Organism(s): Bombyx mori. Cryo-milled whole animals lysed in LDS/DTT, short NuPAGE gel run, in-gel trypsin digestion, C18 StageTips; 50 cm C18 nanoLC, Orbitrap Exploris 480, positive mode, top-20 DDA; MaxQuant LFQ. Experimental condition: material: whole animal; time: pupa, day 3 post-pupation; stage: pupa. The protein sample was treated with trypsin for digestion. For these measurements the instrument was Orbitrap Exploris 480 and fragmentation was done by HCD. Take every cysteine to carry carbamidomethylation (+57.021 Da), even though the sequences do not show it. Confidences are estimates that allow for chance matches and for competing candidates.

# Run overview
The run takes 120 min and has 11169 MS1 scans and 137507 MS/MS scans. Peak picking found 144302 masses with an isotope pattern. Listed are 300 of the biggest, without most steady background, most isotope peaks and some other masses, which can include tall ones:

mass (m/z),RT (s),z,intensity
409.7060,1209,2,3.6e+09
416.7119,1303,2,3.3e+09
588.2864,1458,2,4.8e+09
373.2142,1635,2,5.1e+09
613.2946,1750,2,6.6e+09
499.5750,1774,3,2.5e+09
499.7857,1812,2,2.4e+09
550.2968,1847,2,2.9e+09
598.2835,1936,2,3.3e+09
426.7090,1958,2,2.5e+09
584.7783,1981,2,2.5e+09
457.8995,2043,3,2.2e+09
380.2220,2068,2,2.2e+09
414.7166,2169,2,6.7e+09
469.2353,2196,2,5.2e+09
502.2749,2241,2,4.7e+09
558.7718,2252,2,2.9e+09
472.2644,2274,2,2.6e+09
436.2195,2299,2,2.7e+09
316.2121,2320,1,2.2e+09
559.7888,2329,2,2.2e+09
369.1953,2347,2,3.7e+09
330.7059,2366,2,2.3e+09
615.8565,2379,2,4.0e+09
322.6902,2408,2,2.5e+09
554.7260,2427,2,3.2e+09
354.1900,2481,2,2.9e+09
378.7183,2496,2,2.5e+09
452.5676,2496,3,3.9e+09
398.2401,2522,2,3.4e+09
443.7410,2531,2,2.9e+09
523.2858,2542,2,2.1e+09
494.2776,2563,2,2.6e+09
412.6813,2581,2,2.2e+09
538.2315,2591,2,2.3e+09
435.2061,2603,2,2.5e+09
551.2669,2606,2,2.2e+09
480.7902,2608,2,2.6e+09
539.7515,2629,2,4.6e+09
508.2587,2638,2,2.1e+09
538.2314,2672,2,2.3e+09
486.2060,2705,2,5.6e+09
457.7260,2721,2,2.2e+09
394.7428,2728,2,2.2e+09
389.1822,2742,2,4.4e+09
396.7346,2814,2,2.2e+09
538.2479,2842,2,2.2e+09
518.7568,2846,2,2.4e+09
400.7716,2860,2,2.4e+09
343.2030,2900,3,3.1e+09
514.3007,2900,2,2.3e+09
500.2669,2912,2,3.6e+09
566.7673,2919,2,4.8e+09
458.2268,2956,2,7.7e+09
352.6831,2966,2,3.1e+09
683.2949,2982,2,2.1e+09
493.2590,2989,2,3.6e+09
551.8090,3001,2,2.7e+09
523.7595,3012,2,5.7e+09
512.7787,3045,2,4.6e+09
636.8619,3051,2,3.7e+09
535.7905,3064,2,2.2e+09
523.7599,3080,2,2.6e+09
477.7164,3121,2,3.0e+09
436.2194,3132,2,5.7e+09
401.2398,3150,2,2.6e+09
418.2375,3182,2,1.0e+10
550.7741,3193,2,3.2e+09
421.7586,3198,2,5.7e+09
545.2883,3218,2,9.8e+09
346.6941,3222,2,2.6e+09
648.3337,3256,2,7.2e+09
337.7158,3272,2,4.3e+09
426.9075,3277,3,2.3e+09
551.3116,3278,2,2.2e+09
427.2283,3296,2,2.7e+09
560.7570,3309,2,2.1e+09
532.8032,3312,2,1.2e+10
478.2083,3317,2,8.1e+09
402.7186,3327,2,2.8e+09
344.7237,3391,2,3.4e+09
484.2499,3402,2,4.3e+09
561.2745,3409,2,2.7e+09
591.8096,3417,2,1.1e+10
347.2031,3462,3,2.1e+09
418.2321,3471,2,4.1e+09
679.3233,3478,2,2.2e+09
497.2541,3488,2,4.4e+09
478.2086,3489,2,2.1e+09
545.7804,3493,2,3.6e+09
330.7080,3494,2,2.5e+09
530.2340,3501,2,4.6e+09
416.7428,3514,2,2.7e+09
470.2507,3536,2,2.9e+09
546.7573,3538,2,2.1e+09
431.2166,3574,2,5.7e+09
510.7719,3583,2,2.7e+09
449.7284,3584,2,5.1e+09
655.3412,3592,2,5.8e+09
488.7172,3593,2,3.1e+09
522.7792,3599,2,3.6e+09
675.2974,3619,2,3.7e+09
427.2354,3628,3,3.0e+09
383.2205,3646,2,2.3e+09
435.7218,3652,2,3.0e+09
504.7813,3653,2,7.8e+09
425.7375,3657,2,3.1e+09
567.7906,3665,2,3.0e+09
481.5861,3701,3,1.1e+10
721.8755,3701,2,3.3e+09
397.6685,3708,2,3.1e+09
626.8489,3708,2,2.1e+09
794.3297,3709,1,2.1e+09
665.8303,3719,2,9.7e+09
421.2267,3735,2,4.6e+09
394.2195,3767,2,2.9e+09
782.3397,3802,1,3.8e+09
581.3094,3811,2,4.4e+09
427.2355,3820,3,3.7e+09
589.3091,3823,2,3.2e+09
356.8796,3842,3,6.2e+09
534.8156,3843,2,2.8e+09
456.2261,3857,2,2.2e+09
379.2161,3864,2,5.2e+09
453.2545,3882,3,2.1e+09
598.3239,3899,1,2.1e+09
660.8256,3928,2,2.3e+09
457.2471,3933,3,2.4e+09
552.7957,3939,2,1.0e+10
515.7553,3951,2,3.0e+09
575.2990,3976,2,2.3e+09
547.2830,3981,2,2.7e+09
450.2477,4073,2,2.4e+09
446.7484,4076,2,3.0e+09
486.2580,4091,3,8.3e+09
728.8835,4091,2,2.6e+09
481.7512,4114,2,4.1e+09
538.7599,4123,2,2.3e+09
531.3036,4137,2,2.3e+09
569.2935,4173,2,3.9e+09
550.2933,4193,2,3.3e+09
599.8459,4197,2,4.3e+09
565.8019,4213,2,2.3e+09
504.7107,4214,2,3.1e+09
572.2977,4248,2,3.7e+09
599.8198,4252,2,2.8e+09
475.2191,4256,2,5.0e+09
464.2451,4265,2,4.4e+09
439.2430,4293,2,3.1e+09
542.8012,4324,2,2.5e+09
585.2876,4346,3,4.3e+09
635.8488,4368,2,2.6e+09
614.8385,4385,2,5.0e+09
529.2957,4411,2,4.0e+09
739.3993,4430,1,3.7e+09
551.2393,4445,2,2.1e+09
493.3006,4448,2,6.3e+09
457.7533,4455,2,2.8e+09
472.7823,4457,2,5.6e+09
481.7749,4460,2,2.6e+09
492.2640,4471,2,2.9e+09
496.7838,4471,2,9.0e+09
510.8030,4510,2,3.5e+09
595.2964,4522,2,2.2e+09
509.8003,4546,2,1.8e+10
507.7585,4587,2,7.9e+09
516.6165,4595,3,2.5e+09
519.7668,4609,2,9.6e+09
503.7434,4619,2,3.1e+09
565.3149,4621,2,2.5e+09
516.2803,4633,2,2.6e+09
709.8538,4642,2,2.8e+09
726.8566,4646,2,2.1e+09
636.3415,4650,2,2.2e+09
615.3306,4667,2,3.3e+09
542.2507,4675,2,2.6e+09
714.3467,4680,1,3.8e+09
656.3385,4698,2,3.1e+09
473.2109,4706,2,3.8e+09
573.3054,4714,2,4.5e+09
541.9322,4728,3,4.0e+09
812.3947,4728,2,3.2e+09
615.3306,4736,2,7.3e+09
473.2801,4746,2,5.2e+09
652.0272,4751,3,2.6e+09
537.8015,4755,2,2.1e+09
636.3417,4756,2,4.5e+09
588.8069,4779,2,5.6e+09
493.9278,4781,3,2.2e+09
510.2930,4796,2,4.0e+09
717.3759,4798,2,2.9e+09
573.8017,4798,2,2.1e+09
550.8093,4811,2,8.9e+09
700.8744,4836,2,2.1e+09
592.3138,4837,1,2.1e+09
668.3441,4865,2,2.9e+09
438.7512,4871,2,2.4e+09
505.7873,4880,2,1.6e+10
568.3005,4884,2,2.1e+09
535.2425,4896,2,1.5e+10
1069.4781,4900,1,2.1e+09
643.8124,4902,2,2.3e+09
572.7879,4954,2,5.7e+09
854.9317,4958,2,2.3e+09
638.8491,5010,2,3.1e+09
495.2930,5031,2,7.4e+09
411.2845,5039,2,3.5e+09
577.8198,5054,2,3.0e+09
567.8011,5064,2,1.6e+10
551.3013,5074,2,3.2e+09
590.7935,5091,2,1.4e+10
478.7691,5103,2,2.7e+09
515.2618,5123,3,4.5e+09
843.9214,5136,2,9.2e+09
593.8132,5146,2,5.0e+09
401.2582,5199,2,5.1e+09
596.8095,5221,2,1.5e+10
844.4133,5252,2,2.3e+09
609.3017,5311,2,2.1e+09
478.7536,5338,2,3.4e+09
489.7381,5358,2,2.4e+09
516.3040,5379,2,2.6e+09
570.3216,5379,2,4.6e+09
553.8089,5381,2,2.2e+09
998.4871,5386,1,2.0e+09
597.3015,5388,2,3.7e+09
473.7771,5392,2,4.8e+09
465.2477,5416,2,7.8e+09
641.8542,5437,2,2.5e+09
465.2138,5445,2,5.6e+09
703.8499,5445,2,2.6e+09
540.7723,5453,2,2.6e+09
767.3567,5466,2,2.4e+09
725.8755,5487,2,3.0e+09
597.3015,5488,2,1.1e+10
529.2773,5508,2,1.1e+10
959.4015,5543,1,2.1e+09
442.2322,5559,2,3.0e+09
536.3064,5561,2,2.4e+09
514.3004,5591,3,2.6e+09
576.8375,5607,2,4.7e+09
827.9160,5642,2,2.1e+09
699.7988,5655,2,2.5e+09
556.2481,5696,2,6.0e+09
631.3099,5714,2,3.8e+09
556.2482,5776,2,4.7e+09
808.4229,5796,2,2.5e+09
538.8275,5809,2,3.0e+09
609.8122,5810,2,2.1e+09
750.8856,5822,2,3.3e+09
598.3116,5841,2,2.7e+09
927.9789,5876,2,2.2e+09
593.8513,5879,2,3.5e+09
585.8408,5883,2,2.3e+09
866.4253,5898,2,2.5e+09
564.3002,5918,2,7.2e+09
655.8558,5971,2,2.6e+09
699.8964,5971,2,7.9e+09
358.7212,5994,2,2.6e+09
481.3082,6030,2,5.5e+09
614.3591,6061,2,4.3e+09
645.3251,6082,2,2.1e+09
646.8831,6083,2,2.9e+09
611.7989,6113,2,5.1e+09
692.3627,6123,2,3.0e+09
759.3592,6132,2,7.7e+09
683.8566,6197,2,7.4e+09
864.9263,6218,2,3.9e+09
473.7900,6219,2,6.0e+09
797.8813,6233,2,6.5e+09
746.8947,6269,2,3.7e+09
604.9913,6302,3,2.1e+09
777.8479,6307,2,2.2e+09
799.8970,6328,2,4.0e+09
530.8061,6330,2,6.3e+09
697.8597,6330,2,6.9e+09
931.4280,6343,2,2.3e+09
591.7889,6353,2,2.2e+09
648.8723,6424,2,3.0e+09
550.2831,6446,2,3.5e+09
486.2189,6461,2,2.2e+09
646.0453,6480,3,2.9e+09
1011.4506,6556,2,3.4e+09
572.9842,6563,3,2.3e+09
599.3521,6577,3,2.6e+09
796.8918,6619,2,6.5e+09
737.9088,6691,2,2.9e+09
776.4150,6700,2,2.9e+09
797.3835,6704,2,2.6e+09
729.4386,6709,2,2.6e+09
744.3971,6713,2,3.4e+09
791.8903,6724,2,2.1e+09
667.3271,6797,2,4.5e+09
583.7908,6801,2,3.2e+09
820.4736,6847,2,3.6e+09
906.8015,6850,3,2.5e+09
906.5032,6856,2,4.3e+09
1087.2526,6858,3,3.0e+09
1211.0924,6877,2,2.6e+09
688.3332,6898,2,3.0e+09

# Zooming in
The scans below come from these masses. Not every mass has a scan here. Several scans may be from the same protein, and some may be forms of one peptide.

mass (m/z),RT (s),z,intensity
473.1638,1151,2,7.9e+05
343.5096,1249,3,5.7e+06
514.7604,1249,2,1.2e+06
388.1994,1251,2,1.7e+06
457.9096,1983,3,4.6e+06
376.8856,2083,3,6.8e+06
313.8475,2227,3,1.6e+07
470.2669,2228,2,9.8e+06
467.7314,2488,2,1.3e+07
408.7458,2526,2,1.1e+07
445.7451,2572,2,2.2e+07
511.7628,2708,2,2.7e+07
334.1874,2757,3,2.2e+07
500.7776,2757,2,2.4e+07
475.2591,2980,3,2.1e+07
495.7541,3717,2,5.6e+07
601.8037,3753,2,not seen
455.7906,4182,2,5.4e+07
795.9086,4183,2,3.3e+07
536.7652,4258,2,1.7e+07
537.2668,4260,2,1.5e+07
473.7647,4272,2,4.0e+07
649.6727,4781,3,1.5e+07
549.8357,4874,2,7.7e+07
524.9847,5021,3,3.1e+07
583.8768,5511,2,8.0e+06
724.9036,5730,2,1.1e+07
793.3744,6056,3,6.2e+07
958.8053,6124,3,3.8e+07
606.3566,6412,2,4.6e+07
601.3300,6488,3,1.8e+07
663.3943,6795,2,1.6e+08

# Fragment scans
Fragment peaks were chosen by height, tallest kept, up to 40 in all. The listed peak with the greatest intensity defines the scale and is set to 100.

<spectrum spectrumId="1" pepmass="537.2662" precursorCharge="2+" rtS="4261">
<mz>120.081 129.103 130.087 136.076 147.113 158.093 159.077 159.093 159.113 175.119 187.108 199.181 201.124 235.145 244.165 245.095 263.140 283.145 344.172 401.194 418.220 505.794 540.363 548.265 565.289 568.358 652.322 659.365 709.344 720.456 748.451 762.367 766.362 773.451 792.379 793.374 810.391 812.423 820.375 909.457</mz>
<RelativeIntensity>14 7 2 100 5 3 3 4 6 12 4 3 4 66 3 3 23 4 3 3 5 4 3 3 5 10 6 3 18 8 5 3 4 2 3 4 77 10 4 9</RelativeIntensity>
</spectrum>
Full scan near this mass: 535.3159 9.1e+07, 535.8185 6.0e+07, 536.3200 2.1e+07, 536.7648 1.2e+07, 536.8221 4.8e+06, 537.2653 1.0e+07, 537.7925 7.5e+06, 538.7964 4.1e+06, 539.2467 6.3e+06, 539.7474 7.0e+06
Sequence: YVTGSFGWR with an M+1 precursor
Conf.: firm
Peak labels: 120.081 = imm. F | 136.076 = imm. Y | 158.093 = y1-NH3 | 159.077 = internal TG | 159.093 = imm. W | 175.119 = y1 | 201.124 = internal VT | 235.145 = a2 | 263.140 = b2 | 283.145 = y4^2 | 344.172 = y2-NH3 | 401.194 = y3-NH3 | 418.220 = y3 | 548.265 = y4-NH3 | 565.289 = y4 | 652.322 = y5 | 709.344 = y6 | 792.379 = y7-H2O | 810.391 = y7 | 909.457 = y8

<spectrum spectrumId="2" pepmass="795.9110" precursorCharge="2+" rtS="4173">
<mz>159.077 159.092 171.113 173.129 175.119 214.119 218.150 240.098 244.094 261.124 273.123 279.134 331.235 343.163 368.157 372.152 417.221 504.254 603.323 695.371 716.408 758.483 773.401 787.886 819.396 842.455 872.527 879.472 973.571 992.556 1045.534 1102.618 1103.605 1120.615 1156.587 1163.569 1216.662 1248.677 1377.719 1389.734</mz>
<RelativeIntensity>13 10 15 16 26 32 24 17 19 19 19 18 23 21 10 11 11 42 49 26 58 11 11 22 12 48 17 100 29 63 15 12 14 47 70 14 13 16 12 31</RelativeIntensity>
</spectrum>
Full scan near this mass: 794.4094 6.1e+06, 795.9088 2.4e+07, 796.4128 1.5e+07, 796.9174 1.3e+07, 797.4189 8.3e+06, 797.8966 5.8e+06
Sequence: VNEQQLYIVSNAGR
Conf.: good
Peak labels: 175.119 = y1 | 214.119 = b2 | 244.094 = internal NE | 343.163 = b3 | 372.152 = internal NEQ | 417.221 = y4 | 504.254 = y5 | 603.323 = y6 | 716.408 = y7 | 879.472 = y8 | 992.556 = y9 | 1120.615 = y10 | 1248.677 = y11 | 1377.719 = y12

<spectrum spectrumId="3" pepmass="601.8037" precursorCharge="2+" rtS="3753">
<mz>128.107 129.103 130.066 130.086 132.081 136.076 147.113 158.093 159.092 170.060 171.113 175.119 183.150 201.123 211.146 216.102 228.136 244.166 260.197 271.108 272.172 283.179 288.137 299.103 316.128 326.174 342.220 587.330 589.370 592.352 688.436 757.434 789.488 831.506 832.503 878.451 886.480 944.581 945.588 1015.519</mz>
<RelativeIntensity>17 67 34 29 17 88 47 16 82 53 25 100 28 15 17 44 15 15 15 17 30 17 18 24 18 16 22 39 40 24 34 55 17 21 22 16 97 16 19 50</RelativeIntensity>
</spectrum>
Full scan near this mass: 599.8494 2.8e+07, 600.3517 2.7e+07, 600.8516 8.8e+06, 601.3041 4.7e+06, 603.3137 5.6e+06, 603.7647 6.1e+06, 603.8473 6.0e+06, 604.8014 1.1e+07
Sequence: WEEGINANLR with an M+1 precursor
Conf.: firm
Peak labels: 158.093 = y1-NH3 | 159.092 = imm. W | 175.119 = y1 | 288.137 = a2 | 316.128 = b2 | 587.330 = y5 | 757.434 = y7 | 886.480 = y8 | 1015.519 = y9

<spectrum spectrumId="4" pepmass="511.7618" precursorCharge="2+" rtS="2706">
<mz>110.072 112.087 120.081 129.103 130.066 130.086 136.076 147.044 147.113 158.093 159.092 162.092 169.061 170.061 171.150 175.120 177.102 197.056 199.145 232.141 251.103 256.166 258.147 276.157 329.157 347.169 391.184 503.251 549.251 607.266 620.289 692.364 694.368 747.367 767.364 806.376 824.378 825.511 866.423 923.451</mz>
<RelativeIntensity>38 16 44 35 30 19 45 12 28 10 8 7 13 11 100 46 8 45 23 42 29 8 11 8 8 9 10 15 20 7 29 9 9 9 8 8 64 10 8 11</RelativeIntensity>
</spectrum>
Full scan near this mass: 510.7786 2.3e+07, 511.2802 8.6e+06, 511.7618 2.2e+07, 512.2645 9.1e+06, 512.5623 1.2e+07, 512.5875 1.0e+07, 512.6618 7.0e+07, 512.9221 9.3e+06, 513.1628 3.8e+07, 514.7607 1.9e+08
Sequence: VVGFAGTDEK
Conf.: firm
Peak labels: 120.081 = imm. F | 129.103 = y1-H2O | 130.086 = y1-NH3 | 147.113 = y1 | 171.150 = a2 | 199.145 = b2 | 256.166 = b3 | 258.147 = y2-H2O | 276.157 = y2 | 391.184 = y3 | 503.251 = precursor-NH3^2 | 549.251 = y5 | 620.289 = y6 | 747.367 = b8 | 767.364 = y7 | 806.376 = y8-H2O | 824.378 = y8 | 923.451 = y9

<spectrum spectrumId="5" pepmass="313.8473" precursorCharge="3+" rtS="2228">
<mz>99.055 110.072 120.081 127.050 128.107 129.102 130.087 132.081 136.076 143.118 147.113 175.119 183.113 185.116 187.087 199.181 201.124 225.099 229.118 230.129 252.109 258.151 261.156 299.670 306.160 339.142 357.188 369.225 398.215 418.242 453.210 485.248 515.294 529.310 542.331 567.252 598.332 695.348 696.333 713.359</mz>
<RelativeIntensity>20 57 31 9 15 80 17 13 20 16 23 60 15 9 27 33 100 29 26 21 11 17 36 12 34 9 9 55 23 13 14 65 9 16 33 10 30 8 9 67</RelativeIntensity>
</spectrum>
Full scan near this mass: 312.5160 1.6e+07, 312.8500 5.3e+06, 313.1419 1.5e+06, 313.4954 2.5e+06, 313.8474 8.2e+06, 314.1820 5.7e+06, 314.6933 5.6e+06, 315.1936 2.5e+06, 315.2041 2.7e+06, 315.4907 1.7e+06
Sequence: IIDLSHNK
Conf.: firm
Peak labels: 110.072 = imm. H | 129.102 = y1-H2O | 130.087 = y1-NH3 | 147.113 = y1 | 199.181 = a2 | 261.156 = y2 | 299.670 = y5^2 | 339.142 = internal SHN | 398.215 = y3 | 453.210 = internal DLSH | 485.248 = y4 | 598.332 = y5 | 695.348 = y6-H2O | 696.333 = y6-NH3 | 713.359 = y6

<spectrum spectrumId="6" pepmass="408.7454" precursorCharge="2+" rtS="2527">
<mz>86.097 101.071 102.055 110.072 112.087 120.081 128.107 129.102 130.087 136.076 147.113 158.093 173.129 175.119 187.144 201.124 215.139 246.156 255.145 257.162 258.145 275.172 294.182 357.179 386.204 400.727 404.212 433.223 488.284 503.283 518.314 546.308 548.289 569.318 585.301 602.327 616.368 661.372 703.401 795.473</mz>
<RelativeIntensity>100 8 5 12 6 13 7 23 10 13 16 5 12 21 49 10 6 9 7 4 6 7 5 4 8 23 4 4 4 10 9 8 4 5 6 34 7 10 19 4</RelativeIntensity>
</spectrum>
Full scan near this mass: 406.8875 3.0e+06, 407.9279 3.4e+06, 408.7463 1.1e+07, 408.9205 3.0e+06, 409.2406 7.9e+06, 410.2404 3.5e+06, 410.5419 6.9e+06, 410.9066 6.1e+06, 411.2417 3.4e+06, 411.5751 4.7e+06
Sequence: ISLVEQK
Conf.: firm
Peak labels: 86.097 = imm. L/I | 101.071 = imm. Q | 102.055 = imm. E | 129.102 = y1-H2O | 130.087 = y1-NH3 | 147.113 = y1 | 173.129 = a2 | 201.124 = b2 | 257.162 = y2-H2O | 258.145 = y2-NH3 | 275.172 = y2 | 357.179 = internal VEQ | 386.204 = y3-H2O | 404.212 = y3 | 503.283 = y4 | 616.368 = y5 | 703.401 = y6

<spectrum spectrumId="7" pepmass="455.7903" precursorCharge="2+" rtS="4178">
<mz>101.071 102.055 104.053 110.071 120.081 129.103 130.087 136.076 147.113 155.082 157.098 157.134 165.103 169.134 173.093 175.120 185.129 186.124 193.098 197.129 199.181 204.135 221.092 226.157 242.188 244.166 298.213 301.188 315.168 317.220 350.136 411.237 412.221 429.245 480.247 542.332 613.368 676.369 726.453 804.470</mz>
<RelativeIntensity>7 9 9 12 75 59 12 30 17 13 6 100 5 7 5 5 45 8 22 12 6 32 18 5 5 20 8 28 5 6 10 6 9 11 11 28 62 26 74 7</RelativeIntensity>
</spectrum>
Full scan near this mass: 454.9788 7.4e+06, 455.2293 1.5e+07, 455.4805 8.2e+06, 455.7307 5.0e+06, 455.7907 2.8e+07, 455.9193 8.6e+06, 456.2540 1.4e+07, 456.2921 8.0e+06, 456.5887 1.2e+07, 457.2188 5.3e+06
Sequence: ALLALQGPK
Conf.: firm
Peak labels: 101.071 = imm. Q | 129.103 = y1-H2O | 130.087 = y1-NH3 | 147.113 = y1 | 155.082 = internal GP | 157.134 = a2 | 185.129 = b2 | 226.157 = y2-H2O | 244.166 = y2 | 298.213 = b3 | 301.188 = y3 | 411.237 = y4-H2O | 412.221 = y4-NH3 | 429.245 = y4 | 542.332 = y5 | 613.368 = y6 | 726.453 = y7

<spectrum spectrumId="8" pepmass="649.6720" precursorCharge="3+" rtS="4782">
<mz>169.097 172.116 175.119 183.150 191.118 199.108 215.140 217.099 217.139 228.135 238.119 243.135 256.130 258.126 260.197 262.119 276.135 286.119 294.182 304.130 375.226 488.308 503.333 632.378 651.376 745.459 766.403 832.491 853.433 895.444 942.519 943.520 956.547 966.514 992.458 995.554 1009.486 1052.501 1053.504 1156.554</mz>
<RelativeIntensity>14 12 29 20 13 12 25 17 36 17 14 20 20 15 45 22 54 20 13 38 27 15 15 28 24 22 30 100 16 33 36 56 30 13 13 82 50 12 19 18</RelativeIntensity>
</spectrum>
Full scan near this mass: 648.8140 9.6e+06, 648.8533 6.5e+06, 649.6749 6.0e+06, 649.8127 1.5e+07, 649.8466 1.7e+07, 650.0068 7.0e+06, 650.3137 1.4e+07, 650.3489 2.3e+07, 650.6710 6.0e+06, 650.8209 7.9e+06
Sequence: LEVDKQHMLETSELFK
Conf.: fair
Peak labels: 215.140 = a2 | 243.135 = b2 | 294.182 = y2 | 853.433 = y7 | 966.514 = y8
Probably co-isolated: AAFNEDYIDIK (2+, m/z 649.81): 260.197 = y2 | 375.226 = y3 | 488.308 = y4 | 651.376 = y5 | 766.403 = y6 | 895.444 = y7 | 1009.486 = y8 | 1156.554 = y9

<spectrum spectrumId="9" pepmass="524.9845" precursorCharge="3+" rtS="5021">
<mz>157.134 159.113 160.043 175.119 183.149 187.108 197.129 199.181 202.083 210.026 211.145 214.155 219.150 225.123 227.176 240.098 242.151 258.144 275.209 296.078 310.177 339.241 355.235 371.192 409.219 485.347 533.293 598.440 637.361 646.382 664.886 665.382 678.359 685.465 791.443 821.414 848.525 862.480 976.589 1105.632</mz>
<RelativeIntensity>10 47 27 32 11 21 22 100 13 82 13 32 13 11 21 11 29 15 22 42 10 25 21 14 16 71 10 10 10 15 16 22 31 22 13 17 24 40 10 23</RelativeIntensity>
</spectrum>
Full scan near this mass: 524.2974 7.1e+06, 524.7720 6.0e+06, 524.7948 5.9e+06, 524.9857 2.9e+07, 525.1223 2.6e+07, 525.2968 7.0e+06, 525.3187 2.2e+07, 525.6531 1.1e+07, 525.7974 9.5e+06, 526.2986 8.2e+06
Sequence: IIQIEQYSLPLKK
Conf.: firm
Peak labels: 199.181 = a2 | 227.176 = b2 | 275.209 = y2 | 339.241 = internal PLK | 355.235 = b3 | 371.192 = internal QIE | 485.347 = y4 | 664.886 = y11-H2O^2 | 665.382 = y11-NH3^2 | 685.465 = y6 | 848.525 = y7 | 976.589 = y8 | 1105.632 = y9

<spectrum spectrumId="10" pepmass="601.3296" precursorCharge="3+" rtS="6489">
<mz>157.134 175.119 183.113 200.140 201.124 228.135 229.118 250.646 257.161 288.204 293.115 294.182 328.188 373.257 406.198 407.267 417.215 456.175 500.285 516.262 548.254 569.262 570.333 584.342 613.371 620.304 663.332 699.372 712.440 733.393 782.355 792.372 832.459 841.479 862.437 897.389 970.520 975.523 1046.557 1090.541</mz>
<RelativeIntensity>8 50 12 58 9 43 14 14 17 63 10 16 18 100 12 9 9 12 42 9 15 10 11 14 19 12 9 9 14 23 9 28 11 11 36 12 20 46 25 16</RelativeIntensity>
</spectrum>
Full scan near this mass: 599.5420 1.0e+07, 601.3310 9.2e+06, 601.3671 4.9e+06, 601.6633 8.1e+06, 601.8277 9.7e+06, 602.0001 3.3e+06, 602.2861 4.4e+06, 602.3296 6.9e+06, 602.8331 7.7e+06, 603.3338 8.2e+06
Sequence: KTDFQLVEEVLPDLR
Conf.: firm
Peak labels: 175.119 = y1 | 250.646 = y4^2 | 288.204 = y2 | 500.285 = y4 | 613.371 = y5 | 620.304 = b5 | 712.440 = y6 | 733.393 = b6 | 832.459 = b7 | 841.479 = y7 | 970.520 = y8 | 1090.541 = b9

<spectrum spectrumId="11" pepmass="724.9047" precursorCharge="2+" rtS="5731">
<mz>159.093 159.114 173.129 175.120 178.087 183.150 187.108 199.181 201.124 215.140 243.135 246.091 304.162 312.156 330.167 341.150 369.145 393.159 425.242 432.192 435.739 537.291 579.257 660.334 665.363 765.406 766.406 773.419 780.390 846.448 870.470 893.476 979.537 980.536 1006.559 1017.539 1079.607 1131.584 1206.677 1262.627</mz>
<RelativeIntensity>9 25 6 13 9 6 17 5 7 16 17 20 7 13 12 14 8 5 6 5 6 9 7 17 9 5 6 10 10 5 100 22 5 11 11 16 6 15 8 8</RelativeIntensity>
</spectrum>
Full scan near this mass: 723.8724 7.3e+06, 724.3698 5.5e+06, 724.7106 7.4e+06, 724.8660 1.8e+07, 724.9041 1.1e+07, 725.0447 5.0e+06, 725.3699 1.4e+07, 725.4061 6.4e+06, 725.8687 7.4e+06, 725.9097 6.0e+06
Sequence: LESLILDYNQIK
Conf.: firm
Peak labels: 215.140 = a2 | 243.135 = b2 | 312.156 = b3-H2O | 330.167 = b3 | 425.242 = b4-H2O | 665.363 = y5 | 780.390 = y6 | 893.476 = y7 | 1006.559 = y8 | 1206.677 = y10

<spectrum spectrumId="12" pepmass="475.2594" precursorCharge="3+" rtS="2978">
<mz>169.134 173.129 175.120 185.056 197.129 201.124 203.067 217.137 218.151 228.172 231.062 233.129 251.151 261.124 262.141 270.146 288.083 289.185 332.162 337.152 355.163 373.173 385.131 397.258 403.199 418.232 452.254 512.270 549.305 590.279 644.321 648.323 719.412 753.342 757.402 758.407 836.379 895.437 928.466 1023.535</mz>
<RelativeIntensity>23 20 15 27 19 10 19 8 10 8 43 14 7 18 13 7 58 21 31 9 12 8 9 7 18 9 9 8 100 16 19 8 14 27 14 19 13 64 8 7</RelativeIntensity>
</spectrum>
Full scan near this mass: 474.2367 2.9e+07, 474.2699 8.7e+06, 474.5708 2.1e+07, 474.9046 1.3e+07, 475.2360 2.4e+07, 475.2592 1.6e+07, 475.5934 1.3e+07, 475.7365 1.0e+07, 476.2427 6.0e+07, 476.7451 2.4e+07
Sequence: ISTVKPGTFQSMK
Conf.: good
Peak labels: 173.129 = a2 | 201.124 = b2 | 261.124 = y2-NH3 | 512.270 = y9^2 | 895.437 = y8 | 1023.535 = y9
Probably co-isolated: DDGIPYAAK (2+, m/z 475.24): 218.151 = y2 | 231.062 = b2 | 288.083 = b3 | 289.185 = y3 | 452.254 = y4 | 549.305 = y5 | 719.412 = y7

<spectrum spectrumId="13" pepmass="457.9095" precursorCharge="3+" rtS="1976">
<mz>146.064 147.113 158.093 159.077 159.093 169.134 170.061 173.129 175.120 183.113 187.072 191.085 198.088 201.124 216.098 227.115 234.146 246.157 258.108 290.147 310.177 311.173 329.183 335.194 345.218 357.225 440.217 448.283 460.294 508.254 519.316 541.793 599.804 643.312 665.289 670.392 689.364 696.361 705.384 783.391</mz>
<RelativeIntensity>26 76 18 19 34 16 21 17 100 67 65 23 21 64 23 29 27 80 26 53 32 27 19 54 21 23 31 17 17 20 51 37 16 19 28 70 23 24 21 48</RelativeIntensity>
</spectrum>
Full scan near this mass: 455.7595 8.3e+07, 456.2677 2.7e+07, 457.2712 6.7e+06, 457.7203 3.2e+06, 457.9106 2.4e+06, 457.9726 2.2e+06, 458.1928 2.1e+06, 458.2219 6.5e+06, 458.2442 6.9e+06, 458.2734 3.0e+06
Sequence: SRLPPRPYDDR
Conf.: good
Peak labels: 158.093 = y1-NH3 | 175.120 = y1 | 227.115 = b2-NH3 | 290.147 = y2 | 345.218 = b6-H2O^2 | 357.225 = b3 | 508.254 = y8^2 | 541.793 = b9^2 | 665.289 = y5

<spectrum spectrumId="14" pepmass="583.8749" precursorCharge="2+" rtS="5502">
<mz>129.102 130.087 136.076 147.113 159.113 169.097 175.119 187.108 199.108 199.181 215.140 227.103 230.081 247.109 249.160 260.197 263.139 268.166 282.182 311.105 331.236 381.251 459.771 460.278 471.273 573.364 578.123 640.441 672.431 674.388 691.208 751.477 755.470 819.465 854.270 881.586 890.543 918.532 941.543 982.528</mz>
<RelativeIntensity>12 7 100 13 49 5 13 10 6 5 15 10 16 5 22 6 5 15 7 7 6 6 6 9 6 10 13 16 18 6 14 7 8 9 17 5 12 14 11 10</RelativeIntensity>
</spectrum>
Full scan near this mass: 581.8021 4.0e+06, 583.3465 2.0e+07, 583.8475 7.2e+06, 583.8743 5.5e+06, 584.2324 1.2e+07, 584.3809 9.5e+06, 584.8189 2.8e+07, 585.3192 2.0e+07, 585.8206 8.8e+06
Sequence: ATILQPAIVLK
Conf.: good
Peak labels: 129.102 = y1-H2O | 130.087 = y1-NH3 | 147.113 = y1 | 260.197 = y2 | 268.166 = b3-H2O | 381.251 = b4-H2O | 640.441 = y6 | 751.477 = y7-NH3 | 881.586 = y8 | 890.543 = b9-NH3
Probably co-isolated: SVYM[Oxidation]VIEALK (2+, m/z 584.82): 187.108 = b2 | 331.236 = y3 | 460.278 = y4 | 573.364 = y5 | 672.431 = y6 | 819.465 = y7 | 982.528 = y8

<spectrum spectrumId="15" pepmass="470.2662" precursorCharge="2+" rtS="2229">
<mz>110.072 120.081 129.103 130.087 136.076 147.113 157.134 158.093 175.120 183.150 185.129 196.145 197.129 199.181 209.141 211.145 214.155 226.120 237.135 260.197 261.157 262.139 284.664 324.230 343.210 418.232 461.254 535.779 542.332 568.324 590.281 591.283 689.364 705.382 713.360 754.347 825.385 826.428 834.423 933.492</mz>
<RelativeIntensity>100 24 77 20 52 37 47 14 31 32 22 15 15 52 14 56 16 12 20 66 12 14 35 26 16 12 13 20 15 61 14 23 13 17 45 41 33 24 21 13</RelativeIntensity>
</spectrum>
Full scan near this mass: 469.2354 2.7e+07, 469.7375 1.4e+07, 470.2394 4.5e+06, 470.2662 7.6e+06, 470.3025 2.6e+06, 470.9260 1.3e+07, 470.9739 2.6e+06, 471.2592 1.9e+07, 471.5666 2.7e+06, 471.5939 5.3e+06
The same neutral mass as scan 5, in a different charge state and at about the same time. The peaks in common include that scan's y1, y2 and y6.
Sequence: IIDLSHNK
Conf.: firm
Peak labels: 110.072 = imm. H | 129.103 = y1-H2O | 130.087 = y1-NH3 | 147.113 = y1 | 199.181 = a2 | 261.157 = y2 | 461.254 = precursor-H2O^2 | 713.360 = y6 | 826.428 = y7
Probably co-isolated: QLVHVEHPQAPR (3+, m/z 470.93): 175.120 = y1 | 343.210 = y3 | 568.324 = y5 | 705.382 = y6 | 834.423 = y7 | 933.492 = y8

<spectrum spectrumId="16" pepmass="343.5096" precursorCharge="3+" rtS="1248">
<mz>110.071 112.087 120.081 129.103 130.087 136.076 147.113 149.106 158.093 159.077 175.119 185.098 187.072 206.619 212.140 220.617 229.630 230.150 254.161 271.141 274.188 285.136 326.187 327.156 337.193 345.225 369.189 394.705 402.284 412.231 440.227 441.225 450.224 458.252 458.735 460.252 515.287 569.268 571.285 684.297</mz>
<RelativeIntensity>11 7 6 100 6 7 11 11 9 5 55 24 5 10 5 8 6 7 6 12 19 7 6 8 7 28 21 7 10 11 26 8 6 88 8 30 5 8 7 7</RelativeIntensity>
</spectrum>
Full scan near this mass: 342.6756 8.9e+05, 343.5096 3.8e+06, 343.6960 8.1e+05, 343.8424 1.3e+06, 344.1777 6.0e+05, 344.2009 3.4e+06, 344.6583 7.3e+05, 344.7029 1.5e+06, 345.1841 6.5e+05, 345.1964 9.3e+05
Sequence: PRDAEDAVR
Conf.: firm
Peak labels: 112.087 = imm. R-NH3 | 158.093 = y1-NH3 | 159.077 = internal DA-CO | 175.119 = y1 | 185.098 = b3^2 | 187.072 = internal DA | 220.617 = b4^2 | 254.161 = b2 | 274.188 = y2 | 285.136 = b5^2 | 345.225 = y3 | 369.189 = b3 | 412.231 = a4 | 440.227 = b4 | 460.252 = y4 | 569.268 = b5 | 571.285 = y5-H2O | 684.297 = b6

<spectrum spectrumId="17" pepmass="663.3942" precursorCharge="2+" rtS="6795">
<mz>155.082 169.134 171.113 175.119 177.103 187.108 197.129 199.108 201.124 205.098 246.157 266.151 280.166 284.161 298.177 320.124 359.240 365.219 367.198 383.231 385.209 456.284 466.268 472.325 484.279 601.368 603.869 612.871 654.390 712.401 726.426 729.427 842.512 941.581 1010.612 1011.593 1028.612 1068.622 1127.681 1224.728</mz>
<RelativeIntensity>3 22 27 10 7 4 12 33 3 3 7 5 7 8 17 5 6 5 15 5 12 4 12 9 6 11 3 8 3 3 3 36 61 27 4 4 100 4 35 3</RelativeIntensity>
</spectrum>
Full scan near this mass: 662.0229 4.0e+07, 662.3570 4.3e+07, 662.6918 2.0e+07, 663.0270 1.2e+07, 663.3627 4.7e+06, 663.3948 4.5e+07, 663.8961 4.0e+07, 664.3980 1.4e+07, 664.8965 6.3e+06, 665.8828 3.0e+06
Sequence: TPVSVLQELLAR
Conf.: firm
Peak labels: 169.134 = internal PV-CO | 171.113 = a2 | 175.119 = y1 | 187.108 = internal VS | 197.129 = internal PV | 199.108 = b2 | 246.157 = y2 | 266.151 = internal PVS-H2O | 280.166 = b3-H2O | 284.161 = internal PVS | 298.177 = b3 | 359.240 = y3 | 365.219 = y6^2 | 367.198 = b4-H2O | 383.231 = internal PVSV | 385.209 = b4 | 456.284 = a5 | 466.268 = b5-H2O | 472.325 = y4 | 484.279 = b5 | 601.368 = y5 | 603.869 = y11-H2O^2 | 612.871 = y11^2 | 654.390 = precursor-H2O^2 | 712.401 = y6-NH3 | 729.427 = y6 | 842.512 = y7 | 941.581 = y8 | 1011.593 = y9-NH3 | 1028.612 = y9 | 1127.681 = y10 | 1224.728 = y11

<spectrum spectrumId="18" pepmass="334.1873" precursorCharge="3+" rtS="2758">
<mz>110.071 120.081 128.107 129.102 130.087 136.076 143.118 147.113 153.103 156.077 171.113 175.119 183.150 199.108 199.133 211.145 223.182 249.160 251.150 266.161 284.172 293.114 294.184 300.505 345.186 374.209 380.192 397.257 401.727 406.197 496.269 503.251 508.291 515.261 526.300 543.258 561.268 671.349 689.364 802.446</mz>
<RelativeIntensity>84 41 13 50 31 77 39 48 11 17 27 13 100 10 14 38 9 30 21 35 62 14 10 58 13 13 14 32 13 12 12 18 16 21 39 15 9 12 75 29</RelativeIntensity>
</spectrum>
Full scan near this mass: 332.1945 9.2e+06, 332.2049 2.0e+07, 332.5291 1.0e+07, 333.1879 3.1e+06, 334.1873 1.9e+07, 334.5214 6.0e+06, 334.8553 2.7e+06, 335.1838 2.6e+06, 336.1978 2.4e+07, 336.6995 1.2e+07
Sequence: TPLYELHK
Conf.: firm
Peak labels: 110.071 = imm. H | 129.102 = y1-H2O | 130.087 = y1-NH3 | 136.076 = imm. Y | 147.113 = y1 | 171.113 = a2 | 183.150 = internal PL-CO | 199.108 = b2 | 199.133 = y3^2 | 211.145 = internal PL | 251.150 = internal LH | 266.161 = y2-H2O | 284.172 = y2 | 293.114 = internal YE | 294.184 = b3-H2O | 300.505 = y7^3 | 345.186 = y5^2 | 374.209 = internal PLY | 380.192 = internal ELH | 397.257 = y3 | 401.727 = y6^2 | 406.197 = internal LYE | 503.251 = internal PLYE | 508.291 = y4-H2O | 526.300 = y4 | 543.258 = internal YELH | 671.349 = y5-H2O | 689.364 = y5 | 802.446 = y6

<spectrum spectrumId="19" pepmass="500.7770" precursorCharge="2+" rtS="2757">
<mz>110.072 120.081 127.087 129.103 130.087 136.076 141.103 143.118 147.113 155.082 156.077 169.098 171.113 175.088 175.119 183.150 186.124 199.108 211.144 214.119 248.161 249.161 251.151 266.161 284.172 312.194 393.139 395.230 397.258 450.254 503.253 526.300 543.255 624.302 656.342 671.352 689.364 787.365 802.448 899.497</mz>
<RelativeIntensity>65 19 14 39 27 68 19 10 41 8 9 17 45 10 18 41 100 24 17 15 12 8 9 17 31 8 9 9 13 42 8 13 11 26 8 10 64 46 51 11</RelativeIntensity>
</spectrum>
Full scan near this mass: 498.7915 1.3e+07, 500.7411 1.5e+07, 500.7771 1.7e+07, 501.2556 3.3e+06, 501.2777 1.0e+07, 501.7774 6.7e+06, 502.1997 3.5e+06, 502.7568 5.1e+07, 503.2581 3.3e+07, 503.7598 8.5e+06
The same neutral mass as scan 18, in a different charge state and at about the same time. The peaks in common include that scan's b2, y1, y2, y3, y4, y5 and y6.
Sequence: TPLYELHK
Conf.: firm
Peak labels: 110.072 = imm. H | 129.103 = y1-H2O | 130.087 = y1-NH3 | 136.076 = imm. Y | 147.113 = y1 | 171.113 = a2 | 183.150 = internal PL-CO | 199.108 = b2 | 211.144 = internal PL | 251.151 = internal LH | 266.161 = y2-H2O | 284.172 = y2 | 312.194 = b3 | 397.258 = y3 | 450.254 = y7^2 | 503.253 = internal PLYE | 526.300 = y4 | 543.255 = internal YELH | 671.352 = y5-H2O | 689.364 = y5 | 802.448 = y6 | 899.497 = y7

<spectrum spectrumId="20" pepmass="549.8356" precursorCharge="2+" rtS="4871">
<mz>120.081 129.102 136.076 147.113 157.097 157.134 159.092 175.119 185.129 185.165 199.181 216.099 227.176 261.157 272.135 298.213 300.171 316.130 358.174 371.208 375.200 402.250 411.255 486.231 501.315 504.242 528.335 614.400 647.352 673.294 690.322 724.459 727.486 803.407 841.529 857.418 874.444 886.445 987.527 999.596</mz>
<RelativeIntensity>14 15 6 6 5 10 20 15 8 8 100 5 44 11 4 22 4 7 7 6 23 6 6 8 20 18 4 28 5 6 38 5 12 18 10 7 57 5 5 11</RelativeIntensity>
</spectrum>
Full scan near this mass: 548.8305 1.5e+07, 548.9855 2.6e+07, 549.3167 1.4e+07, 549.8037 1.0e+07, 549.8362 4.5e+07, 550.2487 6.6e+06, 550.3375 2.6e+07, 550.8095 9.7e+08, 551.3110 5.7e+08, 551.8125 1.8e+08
Sequence: VGTNLLVNIR
Conf.: firm
Peak labels: 129.102 = a2 | 157.097 = b2 | 175.119 = y1 | 402.250 = y3 | 501.315 = y4 | 614.400 = y5 | 727.486 = y6 | 841.529 = y7 | 999.596 = y9
Probably co-isolated: LIALWENNK (2+, m/z 550.81): 147.113 = y1 | 227.176 = b2 | 261.157 = y2 | 298.213 = b3 | 375.200 = y3 | 504.242 = y4 | 690.322 = y5 | 803.407 = y6 | 874.444 = y7 | 987.527 = y8

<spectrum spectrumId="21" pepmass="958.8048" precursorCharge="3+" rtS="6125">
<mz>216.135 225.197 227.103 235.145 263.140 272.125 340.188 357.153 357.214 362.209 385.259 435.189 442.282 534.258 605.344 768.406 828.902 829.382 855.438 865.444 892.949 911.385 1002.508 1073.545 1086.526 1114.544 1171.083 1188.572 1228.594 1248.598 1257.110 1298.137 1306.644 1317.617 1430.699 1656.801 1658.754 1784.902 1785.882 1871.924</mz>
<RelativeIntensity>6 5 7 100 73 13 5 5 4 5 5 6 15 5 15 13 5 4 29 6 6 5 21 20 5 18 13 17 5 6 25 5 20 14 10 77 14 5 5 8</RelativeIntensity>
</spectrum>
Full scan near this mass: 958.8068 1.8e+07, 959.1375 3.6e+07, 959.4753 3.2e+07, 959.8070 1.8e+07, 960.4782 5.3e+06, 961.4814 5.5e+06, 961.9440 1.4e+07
Sequence: VYVGDLGNNASKPELEDAFSYYGPLR
Conf.: firm
Peak labels: 216.135 = internal SK | 227.103 = internal PE | 235.145 = a2 | 263.140 = b2 | 272.125 = internal VGD | 340.188 = internal PEL | 357.153 = internal GNNA | 362.209 = b3 | 385.259 = y3 | 435.189 = internal YVGD | 442.282 = y4 | 534.258 = b5 | 605.344 = y5 | 768.406 = y6 | 828.902 = y14^2 | 855.438 = y7 | 892.949 = y15^2 | 1002.508 = y8 | 1073.545 = y9 | 1114.544 = y20^2 | 1171.083 = y21^2 | 1188.572 = y10 | 1228.594 = y22^2 | 1248.598 = y23-NH3^2 | 1257.110 = y23^2 | 1298.137 = y24-NH3^2 | 1306.644 = y24^2 | 1317.617 = y11 | 1430.699 = y12 | 1656.801 = y14 | 1784.902 = y15 | 1871.924 = y16

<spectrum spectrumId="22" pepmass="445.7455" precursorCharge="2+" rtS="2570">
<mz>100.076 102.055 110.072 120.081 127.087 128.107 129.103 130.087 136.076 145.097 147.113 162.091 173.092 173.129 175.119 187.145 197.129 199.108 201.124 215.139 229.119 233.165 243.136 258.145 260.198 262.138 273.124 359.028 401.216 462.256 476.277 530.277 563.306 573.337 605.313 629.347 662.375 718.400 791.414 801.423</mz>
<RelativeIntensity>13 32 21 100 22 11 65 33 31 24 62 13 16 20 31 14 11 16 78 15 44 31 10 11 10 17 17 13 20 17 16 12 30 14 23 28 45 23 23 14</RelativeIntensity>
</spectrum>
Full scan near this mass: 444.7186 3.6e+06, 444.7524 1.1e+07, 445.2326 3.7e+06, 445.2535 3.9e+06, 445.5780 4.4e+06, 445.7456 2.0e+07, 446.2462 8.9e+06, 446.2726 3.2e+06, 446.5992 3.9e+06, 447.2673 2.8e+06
Sequence: VEVTSLDK
Conf.: firm
Peak labels: 102.055 = imm. E | 129.103 = y1-H2O | 130.087 = y1-NH3 | 147.113 = y1 | 201.124 = a2 | 229.119 = b2 | 262.138 = y2 | 462.256 = y4 | 563.306 = y5 | 629.347 = b6 | 662.375 = y6 | 791.414 = y7

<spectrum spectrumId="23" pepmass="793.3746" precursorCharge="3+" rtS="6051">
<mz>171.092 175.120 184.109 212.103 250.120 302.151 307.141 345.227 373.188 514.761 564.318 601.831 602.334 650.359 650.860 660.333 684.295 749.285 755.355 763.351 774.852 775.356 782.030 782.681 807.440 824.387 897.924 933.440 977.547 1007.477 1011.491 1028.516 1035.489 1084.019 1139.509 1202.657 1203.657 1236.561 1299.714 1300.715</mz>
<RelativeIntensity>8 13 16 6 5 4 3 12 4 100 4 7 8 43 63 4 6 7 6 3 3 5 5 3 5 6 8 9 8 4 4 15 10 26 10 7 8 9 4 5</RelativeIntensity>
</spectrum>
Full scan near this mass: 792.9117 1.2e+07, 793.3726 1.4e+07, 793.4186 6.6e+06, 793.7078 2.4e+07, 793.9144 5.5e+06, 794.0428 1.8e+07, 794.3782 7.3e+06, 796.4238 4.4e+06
Sequence: NPPGFAFVEFEDPRDAEDAVR
Conf.: firm
Peak labels: 175.120 = y1 | 184.109 = a2 | 212.103 = b2 | 302.151 = internal PGF | 345.227 = y3 | 373.188 = internal PGFA | 514.761 = y9^2 | 660.333 = y6 | 684.295 = internal PRDAED | 774.852 = y13^2 | 775.356 = y7 | 824.387 = y14^2 | 897.924 = y15^2 | 933.440 = y16^2 | 1011.491 = y9-NH3 | 1028.516 = y9 | 1035.489 = y18^2 | 1084.019 = y19^2

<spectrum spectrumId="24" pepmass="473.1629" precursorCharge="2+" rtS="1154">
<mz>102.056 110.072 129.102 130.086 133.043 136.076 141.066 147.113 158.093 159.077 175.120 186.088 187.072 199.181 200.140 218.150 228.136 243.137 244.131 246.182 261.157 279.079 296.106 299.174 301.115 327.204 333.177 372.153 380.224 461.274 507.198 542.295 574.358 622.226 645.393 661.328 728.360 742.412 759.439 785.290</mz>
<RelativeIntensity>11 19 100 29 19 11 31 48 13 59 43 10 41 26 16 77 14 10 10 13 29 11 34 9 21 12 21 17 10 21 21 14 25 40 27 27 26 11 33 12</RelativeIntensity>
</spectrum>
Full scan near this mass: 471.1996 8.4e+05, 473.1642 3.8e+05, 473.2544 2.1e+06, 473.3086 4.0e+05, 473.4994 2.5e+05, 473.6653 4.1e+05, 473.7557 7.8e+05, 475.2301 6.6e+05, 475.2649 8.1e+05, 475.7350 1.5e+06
Sequence: CYDCGDR
Conf.: good
Peak labels: 133.043 = a1 | 136.076 = imm. Y | 158.093 = y1-NH3 | 175.120 = y1 | 296.106 = a2 | 507.198 = y4 | 622.226 = y5 | 785.290 = y6

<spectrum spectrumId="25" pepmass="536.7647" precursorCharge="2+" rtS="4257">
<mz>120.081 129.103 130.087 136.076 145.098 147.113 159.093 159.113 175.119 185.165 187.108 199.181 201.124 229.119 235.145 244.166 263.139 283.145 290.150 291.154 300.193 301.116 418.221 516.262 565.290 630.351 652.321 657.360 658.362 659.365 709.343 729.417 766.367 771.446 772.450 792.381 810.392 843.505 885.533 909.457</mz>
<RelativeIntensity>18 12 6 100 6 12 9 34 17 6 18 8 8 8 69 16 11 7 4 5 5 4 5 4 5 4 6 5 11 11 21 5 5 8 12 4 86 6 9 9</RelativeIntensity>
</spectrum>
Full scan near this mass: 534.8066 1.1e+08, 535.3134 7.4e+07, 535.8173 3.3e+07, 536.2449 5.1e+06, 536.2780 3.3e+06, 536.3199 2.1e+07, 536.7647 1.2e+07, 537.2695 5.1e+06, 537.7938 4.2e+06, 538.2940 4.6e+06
Sequence: YVTGSFGWR
Conf.: firm
Peak labels: 120.081 = imm. F | 136.076 = imm. Y | 159.093 = imm. W | 175.119 = y1 | 201.124 = internal VT | 235.145 = a2 | 263.139 = b2 | 283.145 = y4^2 | 418.221 = y3 | 565.290 = y4 | 652.321 = y5 | 709.343 = y6 | 792.381 = y7-H2O | 810.392 = y7 | 909.457 = y8

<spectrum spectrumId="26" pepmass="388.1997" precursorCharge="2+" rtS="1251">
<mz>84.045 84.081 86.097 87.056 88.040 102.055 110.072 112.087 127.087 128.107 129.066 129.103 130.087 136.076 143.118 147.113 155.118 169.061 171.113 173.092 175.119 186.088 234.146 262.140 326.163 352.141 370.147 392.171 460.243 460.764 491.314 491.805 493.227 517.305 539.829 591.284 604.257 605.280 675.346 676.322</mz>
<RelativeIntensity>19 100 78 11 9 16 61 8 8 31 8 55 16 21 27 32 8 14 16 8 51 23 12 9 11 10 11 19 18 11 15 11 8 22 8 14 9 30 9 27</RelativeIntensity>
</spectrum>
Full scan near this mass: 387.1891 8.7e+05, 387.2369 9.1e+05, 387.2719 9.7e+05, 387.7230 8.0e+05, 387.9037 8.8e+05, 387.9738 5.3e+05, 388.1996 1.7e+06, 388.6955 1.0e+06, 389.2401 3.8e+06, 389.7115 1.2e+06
Sequence: VANVGCR
Conf.: good
Peak labels: 87.056 = imm. N | 112.087 = imm. R-NH3 | 143.118 = a2 | 171.113 = b2 | 175.119 = y1 | 392.171 = y3 | 605.280 = y5 | 676.322 = y6

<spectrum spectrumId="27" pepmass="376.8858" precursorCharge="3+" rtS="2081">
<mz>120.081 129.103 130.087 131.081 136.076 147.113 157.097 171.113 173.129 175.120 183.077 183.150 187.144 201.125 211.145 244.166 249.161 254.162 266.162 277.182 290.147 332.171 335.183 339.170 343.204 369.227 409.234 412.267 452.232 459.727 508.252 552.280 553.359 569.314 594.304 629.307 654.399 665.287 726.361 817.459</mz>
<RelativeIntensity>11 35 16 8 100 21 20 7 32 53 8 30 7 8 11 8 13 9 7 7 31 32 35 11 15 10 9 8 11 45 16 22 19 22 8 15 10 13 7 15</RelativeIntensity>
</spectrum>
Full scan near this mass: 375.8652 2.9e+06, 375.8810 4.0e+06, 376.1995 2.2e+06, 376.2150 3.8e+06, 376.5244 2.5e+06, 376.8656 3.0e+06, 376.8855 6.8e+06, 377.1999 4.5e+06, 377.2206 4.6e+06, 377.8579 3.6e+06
Compared with scan 18, the neutral mass is about 128.10 Da heavier. Shared peaks include that scan's y1. Shifted by that mass, divided by the ion's charge: scan 18's y2 to 412.267 (y3 here), y4 to 654.399 (y5 here), y5 to 817.459 (y6 here), y5^2 to 409.234 (y6^2 here), y7^3 to 343.204 (y8^3 here).
Sequence: TPLYELHKK
Conf.: firm
Peak labels: 129.103 = y1-H2O | 130.087 = y1-NH3 | 136.076 = imm. Y | 147.113 = y1 | 171.113 = a2 | 343.204 = y8^3 | 409.234 = y6^2 | 412.267 = y3 | 654.399 = y5 | 817.459 = y6

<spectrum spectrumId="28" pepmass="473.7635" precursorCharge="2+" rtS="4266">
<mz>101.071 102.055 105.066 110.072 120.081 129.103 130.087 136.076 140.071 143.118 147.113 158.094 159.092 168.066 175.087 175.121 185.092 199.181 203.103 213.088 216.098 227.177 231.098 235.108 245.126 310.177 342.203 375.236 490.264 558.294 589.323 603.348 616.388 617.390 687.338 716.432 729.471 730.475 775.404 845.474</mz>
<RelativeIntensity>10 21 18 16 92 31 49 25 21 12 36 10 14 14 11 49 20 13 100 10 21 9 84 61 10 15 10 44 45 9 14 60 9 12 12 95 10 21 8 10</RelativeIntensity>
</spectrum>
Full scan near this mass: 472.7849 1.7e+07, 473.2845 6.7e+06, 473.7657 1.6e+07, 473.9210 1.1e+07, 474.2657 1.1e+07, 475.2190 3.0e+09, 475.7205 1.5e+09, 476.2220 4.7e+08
Sequence: TELLDLSR
Conf.: firm
Peak labels: 102.055 = imm. E | 158.094 = y1-NH3 | 175.121 = y1 | 199.181 = internal LL-CO | 203.103 = a2 | 213.088 = b2-H2O | 227.177 = internal LL | 231.098 = b2 | 245.126 = y2-NH3 | 342.203 = internal LLD | 375.236 = y3 | 490.264 = y4 | 603.348 = y5 | 716.432 = y6 | 845.474 = y7

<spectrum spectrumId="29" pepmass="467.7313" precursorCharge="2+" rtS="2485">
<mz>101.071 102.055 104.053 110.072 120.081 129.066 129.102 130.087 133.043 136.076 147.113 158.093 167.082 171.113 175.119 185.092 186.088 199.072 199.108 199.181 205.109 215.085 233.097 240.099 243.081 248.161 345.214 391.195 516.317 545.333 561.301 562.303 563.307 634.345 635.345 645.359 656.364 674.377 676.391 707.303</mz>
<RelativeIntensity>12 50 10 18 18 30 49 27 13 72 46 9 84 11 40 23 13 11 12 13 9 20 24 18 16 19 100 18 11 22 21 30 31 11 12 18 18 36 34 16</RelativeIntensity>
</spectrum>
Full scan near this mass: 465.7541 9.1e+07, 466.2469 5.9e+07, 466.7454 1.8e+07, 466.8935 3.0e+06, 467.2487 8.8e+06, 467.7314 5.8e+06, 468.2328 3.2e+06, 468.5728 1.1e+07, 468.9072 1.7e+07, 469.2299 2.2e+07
Sequence: EMESLPTK
Conf.: firm
Peak labels: 102.055 = a1 | 104.053 = imm. M | 129.102 = y1-H2O | 130.087 = y1-NH3 | 147.113 = y1 | 233.097 = a2 | 243.081 = b2-H2O | 248.161 = y2 | 345.214 = y3 | 545.333 = y5 | 656.364 = y6-H2O | 674.377 = y6

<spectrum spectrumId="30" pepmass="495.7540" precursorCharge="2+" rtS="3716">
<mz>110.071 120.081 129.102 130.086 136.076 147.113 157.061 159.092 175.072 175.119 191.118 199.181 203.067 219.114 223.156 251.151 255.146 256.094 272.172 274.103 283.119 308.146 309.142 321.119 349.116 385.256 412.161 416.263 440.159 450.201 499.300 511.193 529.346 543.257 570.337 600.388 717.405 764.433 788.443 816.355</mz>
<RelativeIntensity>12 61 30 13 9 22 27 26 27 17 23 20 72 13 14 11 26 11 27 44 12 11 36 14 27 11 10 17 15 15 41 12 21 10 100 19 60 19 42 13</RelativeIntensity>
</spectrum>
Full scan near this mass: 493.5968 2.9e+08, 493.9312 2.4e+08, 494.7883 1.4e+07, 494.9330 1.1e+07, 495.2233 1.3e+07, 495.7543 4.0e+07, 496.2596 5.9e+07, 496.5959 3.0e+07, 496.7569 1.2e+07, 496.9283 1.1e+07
Sequence: SDAFANLPR
Conf.: firm
Peak labels: 120.081 = imm. F | 175.072 = a2 | 175.119 = y1 | 191.118 = internal AF-CO | 203.067 = b2 | 219.114 = internal AF | 255.146 = y2-NH3 | 256.094 = b3-H2O | 272.172 = y2 | 274.103 = b3 | 385.256 = y3 | 499.300 = y4 | 570.337 = y5 | 717.405 = y6 | 788.443 = y7
Probably co-isolated: HIYEASDAALQLR (3+, m/z 496.26): 251.151 = b2 | 416.263 = y3 | 529.346 = y4 | 543.257 = b4 | 600.388 = y5 | 816.355 = b7

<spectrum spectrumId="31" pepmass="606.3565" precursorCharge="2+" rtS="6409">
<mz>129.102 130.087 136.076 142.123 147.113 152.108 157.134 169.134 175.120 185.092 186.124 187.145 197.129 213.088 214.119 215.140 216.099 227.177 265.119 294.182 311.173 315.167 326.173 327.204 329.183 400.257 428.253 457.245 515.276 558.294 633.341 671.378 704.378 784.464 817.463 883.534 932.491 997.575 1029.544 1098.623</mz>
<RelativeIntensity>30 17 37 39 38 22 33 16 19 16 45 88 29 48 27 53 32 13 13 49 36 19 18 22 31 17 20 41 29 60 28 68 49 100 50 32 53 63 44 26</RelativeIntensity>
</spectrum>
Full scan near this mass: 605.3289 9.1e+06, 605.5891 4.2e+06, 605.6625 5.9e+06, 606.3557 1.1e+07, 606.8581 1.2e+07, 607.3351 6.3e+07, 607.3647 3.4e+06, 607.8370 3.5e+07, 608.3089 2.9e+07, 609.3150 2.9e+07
Sequence: LTNVLLTYFK
Conf.: firm
Peak labels: 129.102 = y1-H2O | 130.087 = y1-NH3 | 136.076 = imm. Y | 147.113 = y1 | 186.124 = internal NV-CO | 187.145 = a2 | 197.129 = b2-H2O | 214.119 = internal NV | 215.140 = b2 | 216.099 = internal TN | 227.177 = internal LL | 265.119 = internal TY | 294.182 = y2 | 311.173 = b3-H2O | 315.167 = internal TNV | 327.204 = internal NVL | 329.183 = b3 | 400.257 = a4 | 428.253 = b4 | 457.245 = y3 | 558.294 = y4 | 671.378 = y5 | 784.464 = y6 | 883.534 = y7 | 997.575 = y8 | 1098.623 = y9
Probably co-isolated: ALPDLAMDVLR (2+, m/z 607.33): 175.120 = y1 | 633.341 = y5 | 704.378 = y6 | 817.463 = y7 | 932.491 = y8 | 1029.544 = y9

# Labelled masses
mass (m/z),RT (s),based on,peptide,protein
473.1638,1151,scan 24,CYDCGDR,Arginine/serine-rich splicing factor 7 (Q1HPK8)
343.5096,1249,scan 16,PRDAEDAVR,Arginine/serine-rich splicing factor 7 (Q1HPK8)
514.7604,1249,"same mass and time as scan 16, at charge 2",PRDAEDAVR,Arginine/serine-rich splicing factor 7 (Q1HPK8)
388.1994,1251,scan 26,VANVGCR,Aminomethyltransferase (A0A8R1WNB4)
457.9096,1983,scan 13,SRLPPRPYDDR,Arginine/serine-rich splicing factor 7 (Q1HPK8)
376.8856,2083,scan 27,TPLYELHKK,Aminomethyltransferase (A0A8R1WNB4)
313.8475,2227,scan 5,IIDLSHNK,Uncharacterized protein (A0A8R2DKY0)
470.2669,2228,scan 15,IIDLSHNK,Uncharacterized protein (A0A8R2DKY0)
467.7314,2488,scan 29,EMESLPTK,DRBM domain-containing protein (A0A8R2C8X4)
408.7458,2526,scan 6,ISLVEQK,Uncharacterized protein (A0A8R2DKY0)
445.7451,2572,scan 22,VEVTSLDK,Uncharacterized protein (A0A8R2DKY0)
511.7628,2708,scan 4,VVGFAGTDEK,Prostaglandin reductase 1 (A0A8R1WLH0)
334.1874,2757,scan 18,TPLYELHK,Aminomethyltransferase (A0A8R1WNB4)
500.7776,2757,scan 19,TPLYELHK,Aminomethyltransferase (A0A8R1WNB4)
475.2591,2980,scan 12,ISTVKPGTFQSMK,Uncharacterized protein (A0A8R2DKY0)
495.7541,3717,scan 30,SDAFANLPR,Uncharacterized protein (A0A8R2DKY0)
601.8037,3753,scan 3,WEEGINANLR with an M+1 precursor,Prostaglandin reductase 1 (A0A8R1WLH0)
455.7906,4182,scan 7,ALLALQGPK,Aminomethyltransferase (A0A8R1WNB4)
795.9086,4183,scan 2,VNEQQLYIVSNAGR,Aminomethyltransferase (A0A8R1WNB4)
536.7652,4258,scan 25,YVTGSFGWR,Prostaglandin reductase 1 (A0A8R1WLH0)
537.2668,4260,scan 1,YVTGSFGWR with an M+1 precursor,Prostaglandin reductase 1 (A0A8R1WLH0)
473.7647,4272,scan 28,TELLDLSR,Uncharacterized protein (A0A8R2DKY0)
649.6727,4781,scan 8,LEVDKQHMLETSELFK (uncertain),"Aminomethyltransferase (A0A8R1WNB4), if the peptide is right"
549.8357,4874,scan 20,VGTNLLVNIR,Aminomethyltransferase (A0A8R1WNB4)
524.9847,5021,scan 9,IIQIEQYSLPLKK,Uncharacterized protein (A0A8R2DKY0)
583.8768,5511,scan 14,ATILQPAIVLK,Prostaglandin reductase 1 (A0A8R1WLH0)
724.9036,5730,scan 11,LESLILDYNQIK,Uncharacterized protein (A0A8R2DKY0)
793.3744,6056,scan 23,NPPGFAFVEFEDPRDAEDAVR,Arginine/serine-rich splicing factor 7 (Q1HPK8)
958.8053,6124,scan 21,VYVGDLGNNASKPELEDAFSYYGPLR,Arginine/serine-rich splicing factor 7 (Q1HPK8)
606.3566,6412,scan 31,LTNVLLTYFK,Uncharacterized protein (A0A8R2DKY0)
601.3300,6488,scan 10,KTDFQLVEEVLPDLR,Prostaglandin reductase 1 (A0A8R1WLH0)
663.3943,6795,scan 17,TPVSVLQELLAR,DRBM domain-containing protein (A0A8R2C8X4)

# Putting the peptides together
- Scans 1, 3, 4, 10, 14 and 25: 5 peptides of Prostaglandin reductase 1 (101737376, A0A8R1WLH0). These scans cover residues 37-51, 102-110, 194-203, 278-288 and 304-313 of its 354 residues.
- Scans 2, 7, 18, 19, 20, 26 and 27: 6 peptides of Aminomethyltransferase (A0A8R1WNB4). These scans cover residues 36-44, 136-149, 182-190, 216-222 and 377-386 of its 408 residues. Scan 8 may belong here too.
- Scans 5, 6, 9, 11, 12, 15, 22, 28, 30 and 31: 9 peptides of Uncharacterized protein (A0A8R2DKY0). These scans cover residues 126-134, 283-290, 390-396, 459-471, 651-660, 696-708, 734-741, 758-769 and 811-818 of its 915 residues.
- Scans 13, 16, 21, 23 and 24: 5 peptides of Arginine/serine-rich splicing factor 7 (Q1HPK8). These scans cover residues 9-34, 41-61 and 93-110 of its 176 residues.
- Scans 17 and 29: 2 peptides of DRBM domain-containing protein (100499495, A0A8R2C8X4). These scans cover residues 68-87 of its 385 residues.